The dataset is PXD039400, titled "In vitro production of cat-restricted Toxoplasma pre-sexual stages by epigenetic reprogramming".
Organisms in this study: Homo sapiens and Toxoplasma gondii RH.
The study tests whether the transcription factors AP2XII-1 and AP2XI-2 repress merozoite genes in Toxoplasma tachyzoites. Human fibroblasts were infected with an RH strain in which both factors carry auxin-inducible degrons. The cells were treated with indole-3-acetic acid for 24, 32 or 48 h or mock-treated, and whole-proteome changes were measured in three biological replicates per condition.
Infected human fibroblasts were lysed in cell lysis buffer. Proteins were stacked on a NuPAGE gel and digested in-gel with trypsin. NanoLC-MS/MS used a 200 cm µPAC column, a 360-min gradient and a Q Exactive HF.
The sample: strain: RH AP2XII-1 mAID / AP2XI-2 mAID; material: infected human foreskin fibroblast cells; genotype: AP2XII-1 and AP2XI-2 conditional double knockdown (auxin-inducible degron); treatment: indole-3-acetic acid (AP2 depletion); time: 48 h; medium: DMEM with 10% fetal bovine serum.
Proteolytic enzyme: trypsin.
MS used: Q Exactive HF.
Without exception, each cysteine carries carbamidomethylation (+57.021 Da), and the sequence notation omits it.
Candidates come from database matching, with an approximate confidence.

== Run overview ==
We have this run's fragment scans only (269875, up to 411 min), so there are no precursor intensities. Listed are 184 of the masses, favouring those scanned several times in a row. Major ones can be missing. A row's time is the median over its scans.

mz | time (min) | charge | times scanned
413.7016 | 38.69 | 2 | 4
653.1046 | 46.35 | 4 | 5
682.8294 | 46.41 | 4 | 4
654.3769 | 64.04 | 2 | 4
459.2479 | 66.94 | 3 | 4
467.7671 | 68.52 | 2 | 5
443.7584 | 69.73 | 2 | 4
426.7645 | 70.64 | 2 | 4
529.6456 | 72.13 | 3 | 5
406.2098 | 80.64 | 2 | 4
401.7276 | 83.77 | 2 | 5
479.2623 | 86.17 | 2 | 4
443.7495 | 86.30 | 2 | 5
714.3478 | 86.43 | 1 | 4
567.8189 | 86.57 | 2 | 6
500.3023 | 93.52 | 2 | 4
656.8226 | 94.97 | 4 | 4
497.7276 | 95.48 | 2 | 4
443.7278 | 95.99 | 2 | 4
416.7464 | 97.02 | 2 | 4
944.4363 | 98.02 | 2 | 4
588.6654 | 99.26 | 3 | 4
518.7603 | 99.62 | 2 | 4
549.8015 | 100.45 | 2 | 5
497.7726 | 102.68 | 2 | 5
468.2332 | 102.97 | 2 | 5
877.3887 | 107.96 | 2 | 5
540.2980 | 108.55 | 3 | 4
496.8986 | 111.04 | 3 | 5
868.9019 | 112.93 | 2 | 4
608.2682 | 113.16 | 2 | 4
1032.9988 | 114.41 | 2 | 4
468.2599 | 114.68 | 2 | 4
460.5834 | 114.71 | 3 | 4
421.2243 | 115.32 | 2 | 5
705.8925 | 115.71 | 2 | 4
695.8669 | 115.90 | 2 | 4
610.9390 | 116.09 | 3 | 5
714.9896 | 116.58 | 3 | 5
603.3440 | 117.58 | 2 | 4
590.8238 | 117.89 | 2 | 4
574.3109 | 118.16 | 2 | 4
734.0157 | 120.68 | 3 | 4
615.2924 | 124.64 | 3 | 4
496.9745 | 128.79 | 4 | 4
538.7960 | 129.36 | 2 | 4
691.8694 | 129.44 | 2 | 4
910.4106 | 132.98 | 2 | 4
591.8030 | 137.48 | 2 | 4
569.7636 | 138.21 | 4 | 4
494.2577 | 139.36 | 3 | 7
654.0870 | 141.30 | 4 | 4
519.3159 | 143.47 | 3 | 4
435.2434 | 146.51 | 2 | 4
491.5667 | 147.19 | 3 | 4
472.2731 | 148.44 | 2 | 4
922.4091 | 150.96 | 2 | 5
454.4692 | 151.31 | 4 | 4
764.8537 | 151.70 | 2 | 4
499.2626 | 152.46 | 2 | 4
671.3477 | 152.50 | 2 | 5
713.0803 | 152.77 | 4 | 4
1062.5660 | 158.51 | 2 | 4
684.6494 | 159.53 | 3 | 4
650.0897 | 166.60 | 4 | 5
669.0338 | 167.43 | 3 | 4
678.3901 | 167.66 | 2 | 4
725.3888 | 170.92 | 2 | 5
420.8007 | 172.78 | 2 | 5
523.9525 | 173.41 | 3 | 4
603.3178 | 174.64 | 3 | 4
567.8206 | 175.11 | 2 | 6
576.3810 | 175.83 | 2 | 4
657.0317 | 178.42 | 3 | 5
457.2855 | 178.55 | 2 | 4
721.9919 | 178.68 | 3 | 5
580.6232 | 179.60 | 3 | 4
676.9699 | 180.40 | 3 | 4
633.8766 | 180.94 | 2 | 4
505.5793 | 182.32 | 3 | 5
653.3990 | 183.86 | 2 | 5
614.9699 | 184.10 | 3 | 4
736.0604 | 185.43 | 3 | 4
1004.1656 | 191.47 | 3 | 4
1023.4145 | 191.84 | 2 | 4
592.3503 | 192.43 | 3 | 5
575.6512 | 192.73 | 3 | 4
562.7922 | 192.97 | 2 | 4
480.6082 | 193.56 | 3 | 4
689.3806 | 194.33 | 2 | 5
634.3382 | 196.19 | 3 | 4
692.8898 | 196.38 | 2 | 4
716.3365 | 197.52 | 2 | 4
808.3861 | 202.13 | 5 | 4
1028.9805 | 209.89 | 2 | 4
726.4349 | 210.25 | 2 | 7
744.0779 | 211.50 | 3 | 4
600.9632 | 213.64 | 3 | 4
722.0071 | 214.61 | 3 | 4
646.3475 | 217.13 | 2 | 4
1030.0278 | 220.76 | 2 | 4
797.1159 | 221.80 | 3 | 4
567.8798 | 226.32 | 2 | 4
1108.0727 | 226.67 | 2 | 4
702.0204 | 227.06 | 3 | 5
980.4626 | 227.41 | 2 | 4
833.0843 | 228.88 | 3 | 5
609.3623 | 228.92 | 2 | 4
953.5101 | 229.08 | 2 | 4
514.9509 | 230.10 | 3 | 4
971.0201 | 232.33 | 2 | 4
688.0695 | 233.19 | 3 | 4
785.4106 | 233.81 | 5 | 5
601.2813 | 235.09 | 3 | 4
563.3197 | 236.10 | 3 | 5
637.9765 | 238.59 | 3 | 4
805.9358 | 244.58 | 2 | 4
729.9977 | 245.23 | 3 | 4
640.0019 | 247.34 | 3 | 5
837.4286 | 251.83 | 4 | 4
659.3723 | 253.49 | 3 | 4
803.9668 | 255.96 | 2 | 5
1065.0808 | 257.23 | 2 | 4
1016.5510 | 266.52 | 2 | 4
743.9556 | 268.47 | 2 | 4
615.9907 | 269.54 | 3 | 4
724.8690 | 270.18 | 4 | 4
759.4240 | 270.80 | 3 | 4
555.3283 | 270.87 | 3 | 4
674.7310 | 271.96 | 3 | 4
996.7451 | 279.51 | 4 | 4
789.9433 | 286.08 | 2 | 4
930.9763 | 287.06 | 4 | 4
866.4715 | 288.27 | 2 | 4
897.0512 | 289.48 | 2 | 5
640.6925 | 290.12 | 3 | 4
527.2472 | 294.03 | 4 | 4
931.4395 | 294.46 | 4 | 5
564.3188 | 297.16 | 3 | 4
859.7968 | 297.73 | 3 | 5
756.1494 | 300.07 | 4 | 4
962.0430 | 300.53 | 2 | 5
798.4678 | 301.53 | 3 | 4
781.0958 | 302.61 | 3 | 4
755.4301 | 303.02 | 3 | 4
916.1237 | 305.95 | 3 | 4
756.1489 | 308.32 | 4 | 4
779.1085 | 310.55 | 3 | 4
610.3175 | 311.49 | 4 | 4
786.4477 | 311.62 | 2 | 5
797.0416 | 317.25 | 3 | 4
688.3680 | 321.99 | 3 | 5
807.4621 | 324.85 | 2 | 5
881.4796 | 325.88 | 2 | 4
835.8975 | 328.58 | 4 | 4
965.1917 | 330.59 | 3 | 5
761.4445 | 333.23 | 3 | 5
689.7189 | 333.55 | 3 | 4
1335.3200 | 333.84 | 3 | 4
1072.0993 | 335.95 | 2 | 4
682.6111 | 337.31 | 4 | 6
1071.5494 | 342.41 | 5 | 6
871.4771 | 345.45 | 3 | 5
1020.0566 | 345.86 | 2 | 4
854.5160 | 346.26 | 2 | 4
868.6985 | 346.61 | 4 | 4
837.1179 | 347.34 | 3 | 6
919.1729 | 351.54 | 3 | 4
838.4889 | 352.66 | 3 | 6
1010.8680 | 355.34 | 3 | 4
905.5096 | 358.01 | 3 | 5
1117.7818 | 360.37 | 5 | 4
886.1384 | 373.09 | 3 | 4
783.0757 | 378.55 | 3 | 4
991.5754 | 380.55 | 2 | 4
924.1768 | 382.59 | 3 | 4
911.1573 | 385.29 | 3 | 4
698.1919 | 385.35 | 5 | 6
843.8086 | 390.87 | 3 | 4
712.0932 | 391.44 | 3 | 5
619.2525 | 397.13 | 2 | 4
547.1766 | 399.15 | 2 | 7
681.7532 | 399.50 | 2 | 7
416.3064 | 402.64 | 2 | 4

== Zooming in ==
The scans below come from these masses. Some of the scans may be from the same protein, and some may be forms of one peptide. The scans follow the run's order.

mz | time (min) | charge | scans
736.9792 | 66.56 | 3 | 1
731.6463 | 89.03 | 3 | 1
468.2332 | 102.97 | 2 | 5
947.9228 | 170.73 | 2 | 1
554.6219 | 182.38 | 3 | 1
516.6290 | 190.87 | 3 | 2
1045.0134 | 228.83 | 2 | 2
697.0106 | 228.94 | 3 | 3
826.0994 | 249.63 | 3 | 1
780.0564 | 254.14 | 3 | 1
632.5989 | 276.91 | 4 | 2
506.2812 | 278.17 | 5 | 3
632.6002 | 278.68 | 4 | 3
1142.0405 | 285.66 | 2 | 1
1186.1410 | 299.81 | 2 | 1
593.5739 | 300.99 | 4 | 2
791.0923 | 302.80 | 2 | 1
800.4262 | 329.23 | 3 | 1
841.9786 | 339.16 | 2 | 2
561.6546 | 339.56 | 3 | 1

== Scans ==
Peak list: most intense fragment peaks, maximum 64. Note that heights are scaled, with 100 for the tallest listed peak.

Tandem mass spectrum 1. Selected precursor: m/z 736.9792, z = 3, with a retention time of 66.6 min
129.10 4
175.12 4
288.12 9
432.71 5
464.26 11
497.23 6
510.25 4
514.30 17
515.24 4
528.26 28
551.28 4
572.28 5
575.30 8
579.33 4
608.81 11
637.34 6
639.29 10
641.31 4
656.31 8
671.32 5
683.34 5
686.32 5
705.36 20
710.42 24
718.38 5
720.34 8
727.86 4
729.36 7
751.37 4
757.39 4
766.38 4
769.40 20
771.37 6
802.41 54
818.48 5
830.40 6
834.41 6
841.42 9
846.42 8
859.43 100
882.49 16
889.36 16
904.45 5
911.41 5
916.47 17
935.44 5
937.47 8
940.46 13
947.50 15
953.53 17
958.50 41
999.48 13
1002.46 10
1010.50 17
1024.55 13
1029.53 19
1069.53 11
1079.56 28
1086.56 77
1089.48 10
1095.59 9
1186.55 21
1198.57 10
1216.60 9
Annotated peaks: y4 528.26; y5 +Q 656.31; y6 +L 769.40; y7 +L 882.49; y8 +A 953.53; y9 +A 1024.55; y10 +A 1095.59; y1-H2O 129.10; y4-CH4SO 464.26; y4-H2O 510.25; y5-NH3 639.29
Best candidate: GSGCCCSSEEAAALLQPHM(ox)K
P(correct): 90%

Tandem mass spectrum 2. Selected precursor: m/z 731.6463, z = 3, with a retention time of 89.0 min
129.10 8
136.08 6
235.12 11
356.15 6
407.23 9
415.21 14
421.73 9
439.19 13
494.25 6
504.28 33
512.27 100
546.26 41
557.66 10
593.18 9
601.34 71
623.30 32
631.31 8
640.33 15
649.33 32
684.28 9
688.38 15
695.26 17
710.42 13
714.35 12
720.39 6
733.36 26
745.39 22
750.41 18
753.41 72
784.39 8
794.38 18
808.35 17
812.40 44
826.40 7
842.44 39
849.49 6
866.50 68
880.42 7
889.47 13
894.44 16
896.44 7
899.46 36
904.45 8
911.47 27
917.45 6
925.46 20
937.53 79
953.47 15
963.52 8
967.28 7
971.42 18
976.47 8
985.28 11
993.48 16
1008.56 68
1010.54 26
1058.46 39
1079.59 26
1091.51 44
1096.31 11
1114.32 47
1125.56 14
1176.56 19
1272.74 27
Relative to scan 1, the neutral mass is about 16.00 Da lighter. Shifted by that mass: scan 1's y4 to 512.27, y5 to 640.33, y6 to 753.41, y7 to 866.50, y8 to 937.53.
Annotated peaks: y3 +HMK 415.21; y4 +P 512.27; y5 +Q 640.33; y6 +L 753.41; y7 +L 866.50; y8 +A 937.53; y9 +A 1008.56; y10 +A 1079.59; b9 985.28; b10 +E 1114.32; y1-H2O 129.10; y4-H2O 494.25; y5-NH3 623.30; b9-H2O 967.28; b10-H2O 1096.31
Best candidate: GSGCCCSSEEAAALLQPHMK
P(correct): 90%
Likely co-fragmented peptide: HTEAPLYVVDKPVPEESEGPGSPPPYK (4+, m/z 730.62): y3 407.23; b4 439.19; y4 504.28; y5 601.34; b6 649.33; y7 745.39; b7 812.40; y8 842.44; y9 899.46; b8 911.47; b9 1010.54; b10 1125.56

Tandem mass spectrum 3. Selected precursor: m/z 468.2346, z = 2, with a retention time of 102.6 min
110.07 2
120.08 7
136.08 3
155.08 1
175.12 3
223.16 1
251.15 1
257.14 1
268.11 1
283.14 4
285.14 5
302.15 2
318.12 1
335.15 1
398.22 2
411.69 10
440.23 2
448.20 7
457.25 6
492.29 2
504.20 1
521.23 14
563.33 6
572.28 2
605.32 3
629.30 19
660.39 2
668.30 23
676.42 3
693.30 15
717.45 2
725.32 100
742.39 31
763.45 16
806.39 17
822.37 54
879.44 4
Annotated peaks: y1 +R 175.12; y2 +C 335.15; y3 +W 521.23; y4 +F 668.30; y5 +G 725.32; y6 +P 822.37; y6^2+ 411.69; y2-NH3 318.12; y3-NH3 504.20; internal-PG 155.08; internal-PGF 302.15; immonium F 120.08
Best candidate: IPGFWCR
P(correct): 99%

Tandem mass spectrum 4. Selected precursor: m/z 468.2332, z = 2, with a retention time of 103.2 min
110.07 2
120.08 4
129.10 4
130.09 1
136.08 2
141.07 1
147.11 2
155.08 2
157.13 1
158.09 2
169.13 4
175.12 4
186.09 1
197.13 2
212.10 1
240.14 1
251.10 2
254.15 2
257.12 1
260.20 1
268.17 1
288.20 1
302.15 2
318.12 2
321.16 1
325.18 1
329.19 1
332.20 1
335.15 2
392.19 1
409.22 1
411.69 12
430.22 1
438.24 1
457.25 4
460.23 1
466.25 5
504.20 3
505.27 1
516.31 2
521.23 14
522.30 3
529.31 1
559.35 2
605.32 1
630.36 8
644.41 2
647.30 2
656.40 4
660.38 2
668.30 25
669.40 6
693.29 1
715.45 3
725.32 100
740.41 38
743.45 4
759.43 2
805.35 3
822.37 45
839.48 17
Same precursor as scan 3. Recurring here: that scan's y1, y2, y3, y4, y5, y6 and y6^2+.
Annotated peaks: y1 +R 175.12; y2 +C 335.15; y3 +W 521.23; y4 +F 668.30; y5 +G 725.32; y6 +P 822.37; y6^2+ 411.69; b3 +IPG 268.17; y1-NH3 158.09; y2-NH3 318.12; y3-NH3 504.20; y6-NH3 805.35; internal-PG 155.08; internal-PGF 302.15; immonium F 120.08
Best candidate: IPGFWCR
P(correct): 99%

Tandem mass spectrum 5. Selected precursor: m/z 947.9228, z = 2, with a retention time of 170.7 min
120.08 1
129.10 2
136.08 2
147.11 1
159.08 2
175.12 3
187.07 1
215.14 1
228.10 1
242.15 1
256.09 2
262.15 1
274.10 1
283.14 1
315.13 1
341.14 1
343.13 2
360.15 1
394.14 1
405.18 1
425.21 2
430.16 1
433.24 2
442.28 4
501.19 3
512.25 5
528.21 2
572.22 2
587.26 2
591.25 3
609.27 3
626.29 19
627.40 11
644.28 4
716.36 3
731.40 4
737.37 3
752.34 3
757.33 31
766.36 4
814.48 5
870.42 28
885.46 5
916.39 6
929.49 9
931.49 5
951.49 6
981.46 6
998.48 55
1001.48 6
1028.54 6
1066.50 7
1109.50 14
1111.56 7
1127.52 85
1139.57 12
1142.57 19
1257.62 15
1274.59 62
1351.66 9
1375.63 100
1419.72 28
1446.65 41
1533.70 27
Annotated peaks: y1 +R 175.12; y2 +S 262.15; y3 +Y 425.21; y4 +S 512.25; y5 +N 626.29; y6 +M 757.33; y7 +L 870.42; y8 +Q 998.48; y9 +E 1127.52; y10 +F 1274.59; y11 +T 1375.63; y12 +A 1446.65; y13 +S 1533.70; b2 +DA 187.07; b3 +S 274.10; y5-NH3 609.27; y8-NH3 981.46; y9-H2O 1109.50; b3-H2O 256.09; b4-H2O 343.13; b5-H2O 430.16; a2 159.08; internal-QL 242.15; immonium F 120.08; immonium Y 136.08
Best candidate: DASSSATFEQLMNSYSR isolated at M+1
P(correct): 99%

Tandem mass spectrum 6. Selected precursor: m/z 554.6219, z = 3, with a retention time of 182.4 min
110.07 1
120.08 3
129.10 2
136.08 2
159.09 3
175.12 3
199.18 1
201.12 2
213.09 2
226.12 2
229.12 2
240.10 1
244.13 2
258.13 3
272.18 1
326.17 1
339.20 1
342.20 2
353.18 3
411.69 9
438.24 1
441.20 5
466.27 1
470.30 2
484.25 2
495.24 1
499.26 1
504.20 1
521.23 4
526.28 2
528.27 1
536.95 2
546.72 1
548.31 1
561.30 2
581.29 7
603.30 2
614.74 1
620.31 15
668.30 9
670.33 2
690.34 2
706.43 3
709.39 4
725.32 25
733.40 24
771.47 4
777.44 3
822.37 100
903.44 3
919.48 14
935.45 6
Compared with scan 3, the neutral mass is about 726.39 Da heavier. Shared peaks include that scan's y1, y3, y4, y5, y6 and y6^2+.
Annotated peaks: y1 +R 175.12; y3 +WC 521.23; y4 +F 668.30; y5 +G 725.32; y6 +P 822.37; y6^2+ 411.69; y3-NH3 504.20; b2-H2O 240.10; b3-H2O 353.18; b4-H2O 466.27; b5-H2O 581.29; b6-H2O 709.39; internal-ID-CO 201.12; internal-ID 229.12; internal-DK 244.13; internal-IID 342.20; internal-IIDK 470.30; immonium F 120.08; immonium W 159.09
Best candidate: QEIIDKIPGFWCR
P(correct): 99%

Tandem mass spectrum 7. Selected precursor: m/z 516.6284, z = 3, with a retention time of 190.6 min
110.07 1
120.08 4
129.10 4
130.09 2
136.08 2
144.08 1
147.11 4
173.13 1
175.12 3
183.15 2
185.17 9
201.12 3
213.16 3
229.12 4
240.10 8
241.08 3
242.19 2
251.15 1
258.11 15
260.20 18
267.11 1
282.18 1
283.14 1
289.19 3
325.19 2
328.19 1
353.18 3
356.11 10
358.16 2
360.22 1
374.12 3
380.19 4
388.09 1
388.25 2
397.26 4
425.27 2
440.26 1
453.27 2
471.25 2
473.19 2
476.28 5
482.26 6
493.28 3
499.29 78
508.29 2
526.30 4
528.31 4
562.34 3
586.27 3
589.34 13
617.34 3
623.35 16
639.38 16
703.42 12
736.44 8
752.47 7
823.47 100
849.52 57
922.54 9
Annotated peaks: y1 +K 147.11; y2 +L 260.20; y3 +H 397.26; y4 +E 526.30; y5 +L 639.38; y6 +I 752.47; y7 +P 849.52; y7^2+ 425.27; b2 +LV 213.16; b4 +EE 471.25; b5 +D 586.27; y1-H2O 129.10; y1-NH3 130.09; y2-H2O 242.19; y4-H2O 508.29; a2 185.17; internal-EED-H2O 356.11; internal-VEE 358.16; internal-EED 374.12; internal-LEH 380.19; internal-PILE 453.27; internal-VEED 473.19; internal-ILEH 493.28; internal-PILEHL 703.42; immonium H 110.07
Best candidate: LVEEDIPILEHLK
P(correct): 99%

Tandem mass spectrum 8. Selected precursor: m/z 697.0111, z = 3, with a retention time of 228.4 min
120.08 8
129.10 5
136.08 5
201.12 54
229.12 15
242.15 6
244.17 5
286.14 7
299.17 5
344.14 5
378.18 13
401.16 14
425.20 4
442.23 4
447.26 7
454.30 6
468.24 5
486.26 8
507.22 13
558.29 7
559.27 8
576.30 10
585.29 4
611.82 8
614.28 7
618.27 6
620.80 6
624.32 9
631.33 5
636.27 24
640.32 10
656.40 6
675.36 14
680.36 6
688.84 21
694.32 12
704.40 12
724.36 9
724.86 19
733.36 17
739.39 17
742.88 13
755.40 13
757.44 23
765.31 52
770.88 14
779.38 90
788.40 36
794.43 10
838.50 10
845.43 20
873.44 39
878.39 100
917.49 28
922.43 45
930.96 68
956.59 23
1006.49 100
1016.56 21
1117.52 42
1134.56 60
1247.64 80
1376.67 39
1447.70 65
Annotated peaks: y3 +CAK 378.18; y4 +E 507.22; y5 +E 636.27; y6 +E 765.31; y7 +L 878.39; y8 +K 1006.49; y9 +Q 1134.56; y10 +L 1247.64; y10^2+ 624.32; y11 +E 1376.67; y11^2+ 688.84; y12 +A 1447.70; y12^2+ 724.36; y13^2+ +Q 788.40; y15^2+ +GI 873.44; y16^2+ +D 930.96; b2 +DL 229.12; b3 +D 344.14; b4 +G 401.16; y1-H2O 129.10; y9-NH3 1117.52; y9-NH3^2+ 559.27; y13-H2O^2+ 779.38; y16-NH3^2+ 922.43; a2 201.12; internal-IQ 242.15; internal-LDG 286.14; internal-GIQ 299.17; internal-IQAE 442.23
Best candidate: DLDGIQAELQKLEEECAK
P(correct): 99%

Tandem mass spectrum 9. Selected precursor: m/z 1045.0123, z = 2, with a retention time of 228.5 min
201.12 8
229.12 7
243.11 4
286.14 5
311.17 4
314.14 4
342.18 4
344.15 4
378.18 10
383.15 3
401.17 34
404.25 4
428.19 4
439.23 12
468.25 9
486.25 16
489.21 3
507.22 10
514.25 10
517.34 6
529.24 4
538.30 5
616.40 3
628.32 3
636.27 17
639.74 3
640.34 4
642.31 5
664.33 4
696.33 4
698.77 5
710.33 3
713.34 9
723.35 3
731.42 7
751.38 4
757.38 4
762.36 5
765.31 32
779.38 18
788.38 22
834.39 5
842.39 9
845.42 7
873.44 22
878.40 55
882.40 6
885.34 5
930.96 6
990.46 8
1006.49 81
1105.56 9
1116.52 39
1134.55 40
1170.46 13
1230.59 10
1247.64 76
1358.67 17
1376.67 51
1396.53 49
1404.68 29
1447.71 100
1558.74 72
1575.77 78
Same neutral mass as scan 8, at another charge and at about the same time. The peaks in common include scan 8's y8, y9, y10, y11, y12, y13^2+, y15^2+ and y16^2+.
Annotated peaks: y3 +CAK 378.18; y4 +E 507.22; y5 +E 636.27; y6 +E 765.31; y7 +L 878.40; y8 +K 1006.49; y9 +Q 1134.55; y10 +L 1247.64; y11 +E 1376.67; y12 +A 1447.71; y13 +Q 1575.77; y13^2+ 788.38; y15^2+ +GI 873.44; y16^2+ +D 930.96; b2 +DL 229.12; b3 +D 344.15; b4 +G 401.17; b5 +I 514.25; b6 +Q 642.31; b7 +A 713.34; b8 +E 842.39; y4-H2O 489.21; y11-H2O 1358.67; y13-NH3 1558.74; y13-H2O^2+ 779.38; b4-H2O 383.15; a2 201.12; a5 486.25; internal-LDG 286.14
Best candidate: DLDGIQAELQKLEEECAK
P(correct): 99%

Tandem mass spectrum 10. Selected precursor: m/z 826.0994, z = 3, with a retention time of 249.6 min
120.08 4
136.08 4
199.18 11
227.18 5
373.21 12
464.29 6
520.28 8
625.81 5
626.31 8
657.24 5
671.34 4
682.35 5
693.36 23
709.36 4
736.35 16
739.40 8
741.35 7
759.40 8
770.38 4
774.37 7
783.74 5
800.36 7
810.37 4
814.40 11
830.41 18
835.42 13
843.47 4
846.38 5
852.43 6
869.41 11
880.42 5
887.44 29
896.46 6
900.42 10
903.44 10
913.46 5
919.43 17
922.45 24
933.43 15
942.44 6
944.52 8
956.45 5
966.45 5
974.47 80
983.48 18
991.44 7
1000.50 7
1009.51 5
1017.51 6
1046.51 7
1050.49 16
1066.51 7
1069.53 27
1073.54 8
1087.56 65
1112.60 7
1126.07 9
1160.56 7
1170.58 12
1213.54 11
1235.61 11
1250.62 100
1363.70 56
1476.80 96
Annotated peaks: y4 464.29; y7 +GGD 693.36; y8 +H 830.41; y9 +G 887.44; y10 +S 974.47; y11 +L 1087.56; y12 +Y 1250.62; y12^2+ 625.81; y13 +L 1363.70; y13^2+ 682.35; y14 +L 1476.80; y19^2+ 1017.51; b2 +LL 227.18; b9 1000.50; y10-H2O 956.45; y16-H2O^2+ 843.47; y20-NH3^2+ 1066.51; b9-NH3 983.48; a2 199.18; immonium F 120.08; immonium Y 136.08
Best candidate: LLTDENSQVLLYLSGHGGDGFLK
P(correct): 99%

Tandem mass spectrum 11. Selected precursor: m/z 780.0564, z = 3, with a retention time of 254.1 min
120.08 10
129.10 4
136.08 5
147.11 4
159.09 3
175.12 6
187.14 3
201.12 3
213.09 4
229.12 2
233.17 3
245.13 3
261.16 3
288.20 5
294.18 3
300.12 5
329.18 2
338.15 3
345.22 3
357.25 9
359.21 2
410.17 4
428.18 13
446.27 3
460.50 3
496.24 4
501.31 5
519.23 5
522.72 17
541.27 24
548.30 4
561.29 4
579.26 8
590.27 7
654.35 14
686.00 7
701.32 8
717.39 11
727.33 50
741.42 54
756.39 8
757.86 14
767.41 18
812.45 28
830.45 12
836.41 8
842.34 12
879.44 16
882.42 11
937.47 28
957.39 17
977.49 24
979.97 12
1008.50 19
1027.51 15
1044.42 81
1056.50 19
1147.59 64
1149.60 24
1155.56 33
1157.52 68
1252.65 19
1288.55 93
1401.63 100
Annotated peaks: y1 +R 175.12; y3 +SP 359.21; y4 +C 519.23; y5 +A 590.27; y6 +H 727.33; y7 +D 842.34; y8 +D 957.39; y9 +S 1044.42; y9^2+ 522.72; y10 +L 1157.52; y10^2+ 579.26; y11 +M 1288.55; y12 +L 1401.63; y12^2+ 701.32; y13^2+ +I 757.86; internal-LS 201.12; internal-PD 213.09; internal-PDS 300.12; internal-SQI 329.18; internal-PDSQ 428.18; internal-PDSQI 541.27; internal-PDSQII 654.35
Best candidate: LGIPDSQIILMLSDDHACSPR
P(correct): 98%

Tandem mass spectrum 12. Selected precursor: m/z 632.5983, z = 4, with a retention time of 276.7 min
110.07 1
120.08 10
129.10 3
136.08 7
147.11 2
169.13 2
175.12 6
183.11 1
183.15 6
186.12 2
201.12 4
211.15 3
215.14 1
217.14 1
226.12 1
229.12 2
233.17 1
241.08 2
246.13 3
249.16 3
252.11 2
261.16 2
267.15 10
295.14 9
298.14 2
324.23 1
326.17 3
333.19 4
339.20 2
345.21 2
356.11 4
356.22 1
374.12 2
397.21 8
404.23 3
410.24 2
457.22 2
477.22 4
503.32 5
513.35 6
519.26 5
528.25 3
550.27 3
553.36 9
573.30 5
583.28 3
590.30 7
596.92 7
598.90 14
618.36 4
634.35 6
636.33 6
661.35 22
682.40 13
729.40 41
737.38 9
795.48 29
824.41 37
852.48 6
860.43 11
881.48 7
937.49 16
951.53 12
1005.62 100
Annotated peaks: y1 +R 175.12; y4 +HLK 553.36; y5 +E 682.40; y6 +L 795.48; y8 +PI 1005.62; y8^2+ 503.32; y14^2+ 852.48; b2 +NH 252.11; b4 +PQ 477.22; b5 +L 590.30; b6 +A 661.35; b7 +Y 824.41; b8 +L 937.49; y5-NH3^2+ 333.19; internal-IP-CO 183.15; internal-VE-CO 201.12; internal-IP 211.15; internal-PQ 226.12; internal-VE 229.12; internal-IPI 324.23; internal-DIP 326.17; internal-PQL 339.20; internal-EED-H2O 356.11; internal-ILE 356.22; internal-EED 374.12; internal-PQLAY 573.30; immonium H 110.07; immonium Y 136.08
Best candidate: NHPQLAYLVEEDIPILEHLKR
P(correct): 99%

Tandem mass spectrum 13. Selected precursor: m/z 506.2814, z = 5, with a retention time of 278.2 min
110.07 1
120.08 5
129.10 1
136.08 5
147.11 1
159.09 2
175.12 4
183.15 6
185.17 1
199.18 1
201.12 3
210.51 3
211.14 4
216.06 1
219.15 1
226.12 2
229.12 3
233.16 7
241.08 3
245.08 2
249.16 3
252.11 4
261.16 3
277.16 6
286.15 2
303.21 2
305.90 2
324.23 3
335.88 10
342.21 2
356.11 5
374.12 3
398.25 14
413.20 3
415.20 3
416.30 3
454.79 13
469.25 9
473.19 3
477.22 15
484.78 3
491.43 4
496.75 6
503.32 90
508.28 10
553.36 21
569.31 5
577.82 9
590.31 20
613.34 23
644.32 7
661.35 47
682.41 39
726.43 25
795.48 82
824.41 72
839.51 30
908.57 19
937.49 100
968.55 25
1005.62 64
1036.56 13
Same neutral mass as scan 12, in a different charge state, but 2 min later. The peaks in common include scan 12's b7, b8, y1, y4, y5, y6, y8 and y8^2+.
Annotated peaks: y1 +R 175.12; y2 +K 303.21; y3 +L 416.30; y4 +H 553.36; y5 +E 682.41; y6 +L 795.48; y6^2+ 398.25; y7 +I 908.57; y7^2+ 454.79; y8 +P 1005.62; y8^2+ 503.32; y8^3+ 335.88; b2 +NH 252.11; b4 +PQ 477.22; b5 +L 590.31; b6 +A 661.35; b7 +Y 824.41; b8 +L 937.49; b8^2+ 469.25; b9 +V 1036.56; b6-NH3 644.32; internal-IP-CO 183.15; internal-VE-CO 201.12; internal-IP 211.14; internal-PQ 226.12; internal-VE 229.12; internal-ED 245.08; internal-IPI 324.23; internal-LVE 342.21; internal-EED-H2O 356.11; internal-EED 374.12; internal-VEED 473.19; immonium H 110.07; immonium Y 136.08
Best candidate: NHPQLAYLVEEDIPILEHLKR
P(correct): 99%

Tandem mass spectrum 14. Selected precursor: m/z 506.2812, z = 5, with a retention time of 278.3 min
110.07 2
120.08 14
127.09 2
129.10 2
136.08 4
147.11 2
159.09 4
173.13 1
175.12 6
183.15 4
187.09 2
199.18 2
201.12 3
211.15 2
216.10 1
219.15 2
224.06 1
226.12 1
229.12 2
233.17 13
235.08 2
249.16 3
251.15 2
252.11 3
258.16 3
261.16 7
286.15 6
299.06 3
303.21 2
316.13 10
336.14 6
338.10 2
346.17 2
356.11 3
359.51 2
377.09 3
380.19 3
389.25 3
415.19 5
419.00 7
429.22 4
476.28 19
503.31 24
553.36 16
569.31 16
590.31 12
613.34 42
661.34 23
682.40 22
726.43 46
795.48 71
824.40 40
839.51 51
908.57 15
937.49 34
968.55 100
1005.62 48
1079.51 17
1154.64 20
The same precursor as scan 13 and at about the same time. Recurring here: that scan's y1, y2, y4, y5, y6, y7, y8 and y8^2+.
Annotated peaks: y1 +R 175.12; y2 +K 303.21; y4 +HL 553.36; y5 +E 682.40; y6 +L 795.48; y7 +I 908.57; y8 +P 1005.62; y8^2+ 503.31; b2 +NH 252.11; b5 +PQL 590.31; b6 +A 661.34; b7 +Y 824.40; b8 +L 937.49; b2-NH3 235.08; internal-IP-CO 183.15; internal-VE-CO 201.12; internal-IP 211.15; internal-PQ 226.12; internal-VE 229.12; internal-HL 251.15; internal-LEH 380.19; immonium H 110.07; immonium Y 136.08
Best candidate: NHPQLAYLVEEDIPILEHLKR
P(correct): 99%

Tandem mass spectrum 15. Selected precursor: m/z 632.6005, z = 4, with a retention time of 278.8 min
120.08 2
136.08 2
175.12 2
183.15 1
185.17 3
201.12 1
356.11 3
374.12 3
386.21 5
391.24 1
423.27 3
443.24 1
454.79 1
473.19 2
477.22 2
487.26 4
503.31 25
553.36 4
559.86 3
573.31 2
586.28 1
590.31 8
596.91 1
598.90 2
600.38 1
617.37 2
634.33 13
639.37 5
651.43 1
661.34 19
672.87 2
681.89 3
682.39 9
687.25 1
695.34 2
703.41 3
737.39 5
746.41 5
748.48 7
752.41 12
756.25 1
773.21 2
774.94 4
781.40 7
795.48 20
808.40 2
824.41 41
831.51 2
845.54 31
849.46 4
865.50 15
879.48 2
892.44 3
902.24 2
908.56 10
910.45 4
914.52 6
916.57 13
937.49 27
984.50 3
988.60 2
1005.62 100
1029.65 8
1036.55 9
The same neutral mass as scan 13, in a different charge state. Shared peaks include scan 13's y1, y4, y5, y6, y7, y7^2+, y8 and y8^2+.
Annotated peaks: y1 +R 175.12; y4 +HLK 553.36; y5 +E 682.39; y6 +L 795.48; y7 +I 908.56; y7^2+ 454.79; y8 +P 1005.62; y8^2+ 503.31; y9^2+ +I 559.86; y10^2+ +D 617.37; y11^2+ +E 681.89; y12^2+ +E 746.41; b4 477.22; b5 +L 590.31; b6 +A 661.34; b7 +Y 824.41; b8 +L 937.49; b9 +V 1036.55; y8-NH3 988.60; y12-H2O^2+ 737.39; internal-EED-H2O 356.11; internal-EED 374.12; internal-VEED 473.19; internal-PQLAY 573.31; internal-PILEHL 703.41; immonium Y 136.08
Best candidate: NHPQLAYLVEEDIPILEHLKR
P(correct): 99%

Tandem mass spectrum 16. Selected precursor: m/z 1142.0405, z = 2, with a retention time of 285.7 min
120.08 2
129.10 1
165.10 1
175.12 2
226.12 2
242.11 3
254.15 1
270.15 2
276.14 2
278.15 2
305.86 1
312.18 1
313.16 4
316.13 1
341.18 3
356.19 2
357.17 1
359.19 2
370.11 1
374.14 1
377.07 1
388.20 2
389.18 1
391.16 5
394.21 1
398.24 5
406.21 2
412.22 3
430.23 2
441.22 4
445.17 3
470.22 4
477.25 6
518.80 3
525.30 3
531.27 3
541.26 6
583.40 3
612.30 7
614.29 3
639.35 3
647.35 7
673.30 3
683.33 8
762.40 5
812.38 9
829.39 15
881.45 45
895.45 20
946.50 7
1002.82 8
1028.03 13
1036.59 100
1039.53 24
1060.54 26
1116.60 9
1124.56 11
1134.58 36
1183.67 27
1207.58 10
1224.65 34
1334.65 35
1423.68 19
Annotated peaks: y2 +MK 278.15; y3 +Q 406.21; y4 +A 477.25; y6 +AV 647.35; y9 +LAD 946.50; y10^2+ +D 531.27; y13 +SSV 1334.65; b2 +FQ 276.14; b3 +D 391.16; y1-H2O 129.10; y3-H2O 388.20; y3-NH3 389.18; b3-NH3 374.14; immonium F 120.08
Best candidate: FQDWEEISSVDLADAVAQMK isolated at M+1
P(correct): 90%

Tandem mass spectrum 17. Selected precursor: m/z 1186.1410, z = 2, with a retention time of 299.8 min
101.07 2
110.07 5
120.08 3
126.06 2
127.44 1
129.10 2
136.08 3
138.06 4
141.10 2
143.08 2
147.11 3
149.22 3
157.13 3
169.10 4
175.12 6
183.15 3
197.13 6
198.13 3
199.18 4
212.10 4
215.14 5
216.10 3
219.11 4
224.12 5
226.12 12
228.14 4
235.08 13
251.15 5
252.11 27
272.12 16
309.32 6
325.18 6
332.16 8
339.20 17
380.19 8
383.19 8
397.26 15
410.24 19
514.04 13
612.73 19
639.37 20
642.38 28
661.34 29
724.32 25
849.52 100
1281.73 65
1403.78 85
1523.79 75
Against scan 12, the neutral mass is about 156.10 Da lighter. The peaks in common include scan 12's b2 and b6. Moved by the same mass: scan 12's y4 to 397.26 (y3 here), y6 to 639.37 (y5 here), y8 to 849.52 (y7 here).
Annotated peaks: y1 +K 147.11; y3 +HL 397.26; y5 +LE 639.37; y7 +PI 849.52; b2 +NH 252.11; b6 661.34; y1-H2O 129.10; b2-NH3 235.08; a2 224.12; internal-PQL 339.20; internal-LEH 380.19; internal-PQLA 410.24; immonium Q 101.07; immonium H 110.07; immonium Y 136.08
Best candidate: NHPQLAYLVEEDIPILEHLK
P(correct): 90%

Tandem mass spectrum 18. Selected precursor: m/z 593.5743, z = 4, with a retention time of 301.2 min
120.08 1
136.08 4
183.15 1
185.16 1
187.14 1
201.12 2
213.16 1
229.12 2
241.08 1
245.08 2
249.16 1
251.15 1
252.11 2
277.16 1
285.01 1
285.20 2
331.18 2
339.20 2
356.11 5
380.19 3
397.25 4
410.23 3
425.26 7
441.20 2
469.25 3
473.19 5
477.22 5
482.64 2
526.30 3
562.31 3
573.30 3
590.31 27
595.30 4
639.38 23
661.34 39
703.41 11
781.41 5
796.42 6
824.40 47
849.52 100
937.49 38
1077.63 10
The same neutral mass as scan 17, in a different charge state. Recurring here: that scan's b2, b6, y3, y5 and y7.
Annotated peaks: y3 +HLK 397.25; y4 +E 526.30; y5 +L 639.38; y7 +PI 849.52; y7^2+ 425.26; y9 +DI 1077.63; b2 +NH 252.11; b4 +PQ 477.22; b5 +L 590.31; b6 +A 661.34; b6^2+ 331.18; b7 +Y 824.40; b8 +L 937.49; b8^2+ 469.25; a5 562.31; a7 796.42; internal-LV-CO 185.16; internal-VE-CO 201.12; internal-LV 213.16; internal-VE 229.12; internal-ED 245.08; internal-HL 251.15; internal-YL 277.16; internal-PQL 339.20; internal-LEH 380.19; internal-VEED 473.19; internal-PQLAY 573.30; immonium Y 136.08
Best candidate: NHPQLAYLVEEDIPILEHLK
P(correct): 99%

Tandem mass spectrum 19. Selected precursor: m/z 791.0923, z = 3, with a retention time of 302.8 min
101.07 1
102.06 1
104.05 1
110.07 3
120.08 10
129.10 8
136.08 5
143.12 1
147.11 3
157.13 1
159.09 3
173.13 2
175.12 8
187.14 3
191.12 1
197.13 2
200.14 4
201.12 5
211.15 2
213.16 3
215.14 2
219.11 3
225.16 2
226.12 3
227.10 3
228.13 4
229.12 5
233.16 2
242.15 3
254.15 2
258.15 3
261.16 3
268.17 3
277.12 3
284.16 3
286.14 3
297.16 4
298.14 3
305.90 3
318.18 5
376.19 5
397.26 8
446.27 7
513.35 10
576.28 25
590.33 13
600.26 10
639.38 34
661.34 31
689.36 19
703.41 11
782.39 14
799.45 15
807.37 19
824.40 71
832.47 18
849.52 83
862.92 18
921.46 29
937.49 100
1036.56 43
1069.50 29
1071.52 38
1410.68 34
Same neutral mass as scan 17, at another charge, but 3 min later. The peaks in common include scan 17's b6, y1, y3, y5 and y7.
Annotated peaks: y1 +K 147.11; y3 +HL 397.26; y5 +LE 639.38; y7 +PI 849.52; b6 661.34; b7 +Y 824.40; b8 +L 937.49; b9 +V 1036.56; y1-H2O 129.10; b7-NH3 807.37; internal-VE-CO 201.12; internal-IP 211.15; internal-LV 213.16; internal-PQ 226.12; internal-VE 229.12; internal-QL 242.15; internal-PILEH 590.33; internal-PILEHL 703.41; immonium Q 101.07; immonium E 102.06; immonium H 110.07; immonium Y 136.08
Best candidate: NHPQLAYLVEEDIPILEHLK
P(correct): 90%

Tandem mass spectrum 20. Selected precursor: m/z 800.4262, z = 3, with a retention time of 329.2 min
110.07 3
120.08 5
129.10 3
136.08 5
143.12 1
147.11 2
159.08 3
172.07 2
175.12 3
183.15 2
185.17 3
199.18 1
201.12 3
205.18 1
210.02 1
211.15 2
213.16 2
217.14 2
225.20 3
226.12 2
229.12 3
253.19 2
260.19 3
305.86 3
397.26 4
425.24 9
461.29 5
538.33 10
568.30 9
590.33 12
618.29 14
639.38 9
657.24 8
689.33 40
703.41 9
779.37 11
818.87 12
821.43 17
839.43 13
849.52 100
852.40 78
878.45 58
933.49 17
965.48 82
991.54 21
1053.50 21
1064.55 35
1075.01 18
Compared with scan 18, the neutral mass is about 27.99 Da heavier. Recurring here: that scan's y3, y5 and y7. Shifted by that mass: scan 18's b6 to 689.33, b7 to 852.40, b8 to 965.48.
Annotated peaks: y1 +K 147.11; y2 +L 260.19; y3 +H 397.26; y5 +LE 639.38; y7 +PI 849.52; b6 689.33; b7 +Y 852.40; b8 +L 965.48; b9 +V 1064.55; y1-H2O 129.10; internal-IP-CO 183.15; internal-LV-CO 185.17; internal-VE-CO 201.12; internal-IP 211.15; internal-LV 213.16; internal-PQ 226.12; internal-VE 229.12; internal-PILEH 590.33; internal-PILEHL 703.41; immonium H 110.07; immonium Y 136.08
Best candidate: (fo)-NHPQLAYLVEEDIPILEHLK
P(correct): 80%

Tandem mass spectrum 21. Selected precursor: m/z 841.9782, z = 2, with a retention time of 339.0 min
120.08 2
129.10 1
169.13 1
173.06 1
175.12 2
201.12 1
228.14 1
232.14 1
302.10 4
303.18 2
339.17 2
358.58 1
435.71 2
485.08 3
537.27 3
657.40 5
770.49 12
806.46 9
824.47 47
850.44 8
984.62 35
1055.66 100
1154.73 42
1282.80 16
Annotated peaks: y1 +R 175.12; y2 +G 232.14; y3 +A 303.18; y6 +QLL 657.40; y7 +L 770.49; y9 +TL 984.62; y10 +A 1055.66; y11 +V 1154.73; b2 +GD 173.06; b3 +E 302.10; internal-VQ 228.14
Best candidate: GDEVQVATLLQLLAGR
P(correct): 99%

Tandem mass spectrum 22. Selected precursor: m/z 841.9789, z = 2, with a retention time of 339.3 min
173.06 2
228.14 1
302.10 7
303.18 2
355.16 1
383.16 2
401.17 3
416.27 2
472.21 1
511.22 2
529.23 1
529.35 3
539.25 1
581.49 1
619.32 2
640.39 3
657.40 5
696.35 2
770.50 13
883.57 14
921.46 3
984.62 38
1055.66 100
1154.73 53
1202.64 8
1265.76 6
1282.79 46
Same precursor as scan 21 and at about the same time. Shared peaks include scan 21's b2, b3, y3, y6, y7, y9, y10 and y11.
Annotated peaks: y3 +AGR 303.18; y4 +L 416.27; y5 +L 529.35; y6 +Q 657.40; y7 +L 770.50; y8 +L 883.57; y9 +T 984.62; y10 +A 1055.66; y11 +V 1154.73; y12 +Q 1282.79; b2 +GD 173.06; b3 +E 302.10; b4 +V 401.17; b5 +Q 529.23; y12-NH3 1265.76; b4-H2O 383.16; b5-H2O 511.22; internal-VQ 228.14; internal-DEVQ 472.21
Best candidate: GDEVQVATLLQLLAGR
P(correct): 99%

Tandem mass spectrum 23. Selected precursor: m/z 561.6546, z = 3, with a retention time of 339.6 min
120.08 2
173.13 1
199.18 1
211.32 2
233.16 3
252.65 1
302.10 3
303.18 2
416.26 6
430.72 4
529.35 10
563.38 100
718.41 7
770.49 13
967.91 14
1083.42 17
The same neutral mass as scan 21, in a different charge state. Recurring here: scan 21's b3, y3 and y7.
Annotated peaks: y3 +AGR 303.18; y4 +L 416.26; y5 +L 529.35; y7 +LQ 770.49; b3 +GDE 302.10
Best candidate: GDEVQVATLLQLLAGR
P(correct): 90%

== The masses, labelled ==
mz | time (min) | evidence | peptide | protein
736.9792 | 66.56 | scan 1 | GSGCCCSSEEAAALLQPHM(ox)K | Nucleosome assembly domain-containing protein (B9PTY1)
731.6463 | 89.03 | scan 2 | GSGCCCSSEEAAALLQPHMK | Nucleosome assembly domain-containing protein (B9PTY1)
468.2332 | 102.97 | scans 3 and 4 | IPGFWCR | Nucleosome assembly domain-containing protein (B9PTY1)
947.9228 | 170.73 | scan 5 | DASSSATFEQLMNSYSR isolated at M+1 | GPI-anchor transamidase, putative (V4Z8A7)
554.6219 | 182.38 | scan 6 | QEIIDKIPGFWCR | Nucleosome assembly domain-containing protein (B9PTY1)
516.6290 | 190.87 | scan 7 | LVEEDIPILEHLK | Nucleosome assembly domain-containing protein (B9PTY1)
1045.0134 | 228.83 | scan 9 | DLDGIQAELQKLEEECAK | Nucleosome assembly domain-containing protein (B9PTY1)
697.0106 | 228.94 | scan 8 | DLDGIQAELQKLEEECAK | Nucleosome assembly domain-containing protein (B9PTY1)
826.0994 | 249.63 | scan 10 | LLTDENSQVLLYLSGHGGDGFLK | GPI-anchor transamidase, putative (V4Z8A7)
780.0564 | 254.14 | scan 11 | LGIPDSQIILMLSDDHACSPR | GPI-anchor transamidase, putative (V4Z8A7)
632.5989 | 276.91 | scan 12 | NHPQLAYLVEEDIPILEHLKR | Nucleosome assembly domain-containing protein (B9PTY1)
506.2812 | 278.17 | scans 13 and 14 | NHPQLAYLVEEDIPILEHLKR | Nucleosome assembly domain-containing protein (B9PTY1)
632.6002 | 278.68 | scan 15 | NHPQLAYLVEEDIPILEHLKR | Nucleosome assembly domain-containing protein (B9PTY1)
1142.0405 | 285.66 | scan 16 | FQDWEEISSVDLADAVAQMK isolated at M+1 | GPI-anchor transamidase, putative (V4Z8A7)
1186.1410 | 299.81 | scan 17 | NHPQLAYLVEEDIPILEHLK | Nucleosome assembly domain-containing protein (B9PTY1)
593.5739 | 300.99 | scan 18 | NHPQLAYLVEEDIPILEHLK | Nucleosome assembly domain-containing protein (B9PTY1)
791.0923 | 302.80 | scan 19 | NHPQLAYLVEEDIPILEHLK | Nucleosome assembly domain-containing protein (B9PTY1)
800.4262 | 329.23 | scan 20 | (fo)-NHPQLAYLVEEDIPILEHLK (uncertain) | Nucleosome assembly domain-containing protein (B9PTY1), if the peptide is right
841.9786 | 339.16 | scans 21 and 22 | GDEVQVATLLQLLAGR | GPI-anchor transamidase, putative (V4Z8A7)
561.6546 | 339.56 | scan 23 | GDEVQVATLLQLLAGR | GPI-anchor transamidase, putative (V4Z8A7)

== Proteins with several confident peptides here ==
- Scans 1, 2, 3, 4, 6, 7, 8, 9, 12, 13, 14, 15, 17, 18 and 19: 7 peptides of Nucleosome assembly domain-containing protein (BN1205_082390, B9PTY1, Toxoplasma gondii). These scans cover residues 30-67, 88-100 and 104-124 of its 281 residues. Scan 20 may belong here too.
- Scans 5, 10, 11, 16, 21, 22 and 23: 5 peptides of GPI-anchor transamidase, putative (BN1205_056145, V4Z8A7, Toxoplasma gondii). These scans cover residues 128-148, 184-199, 210-252 and 324-340 of its 593 residues.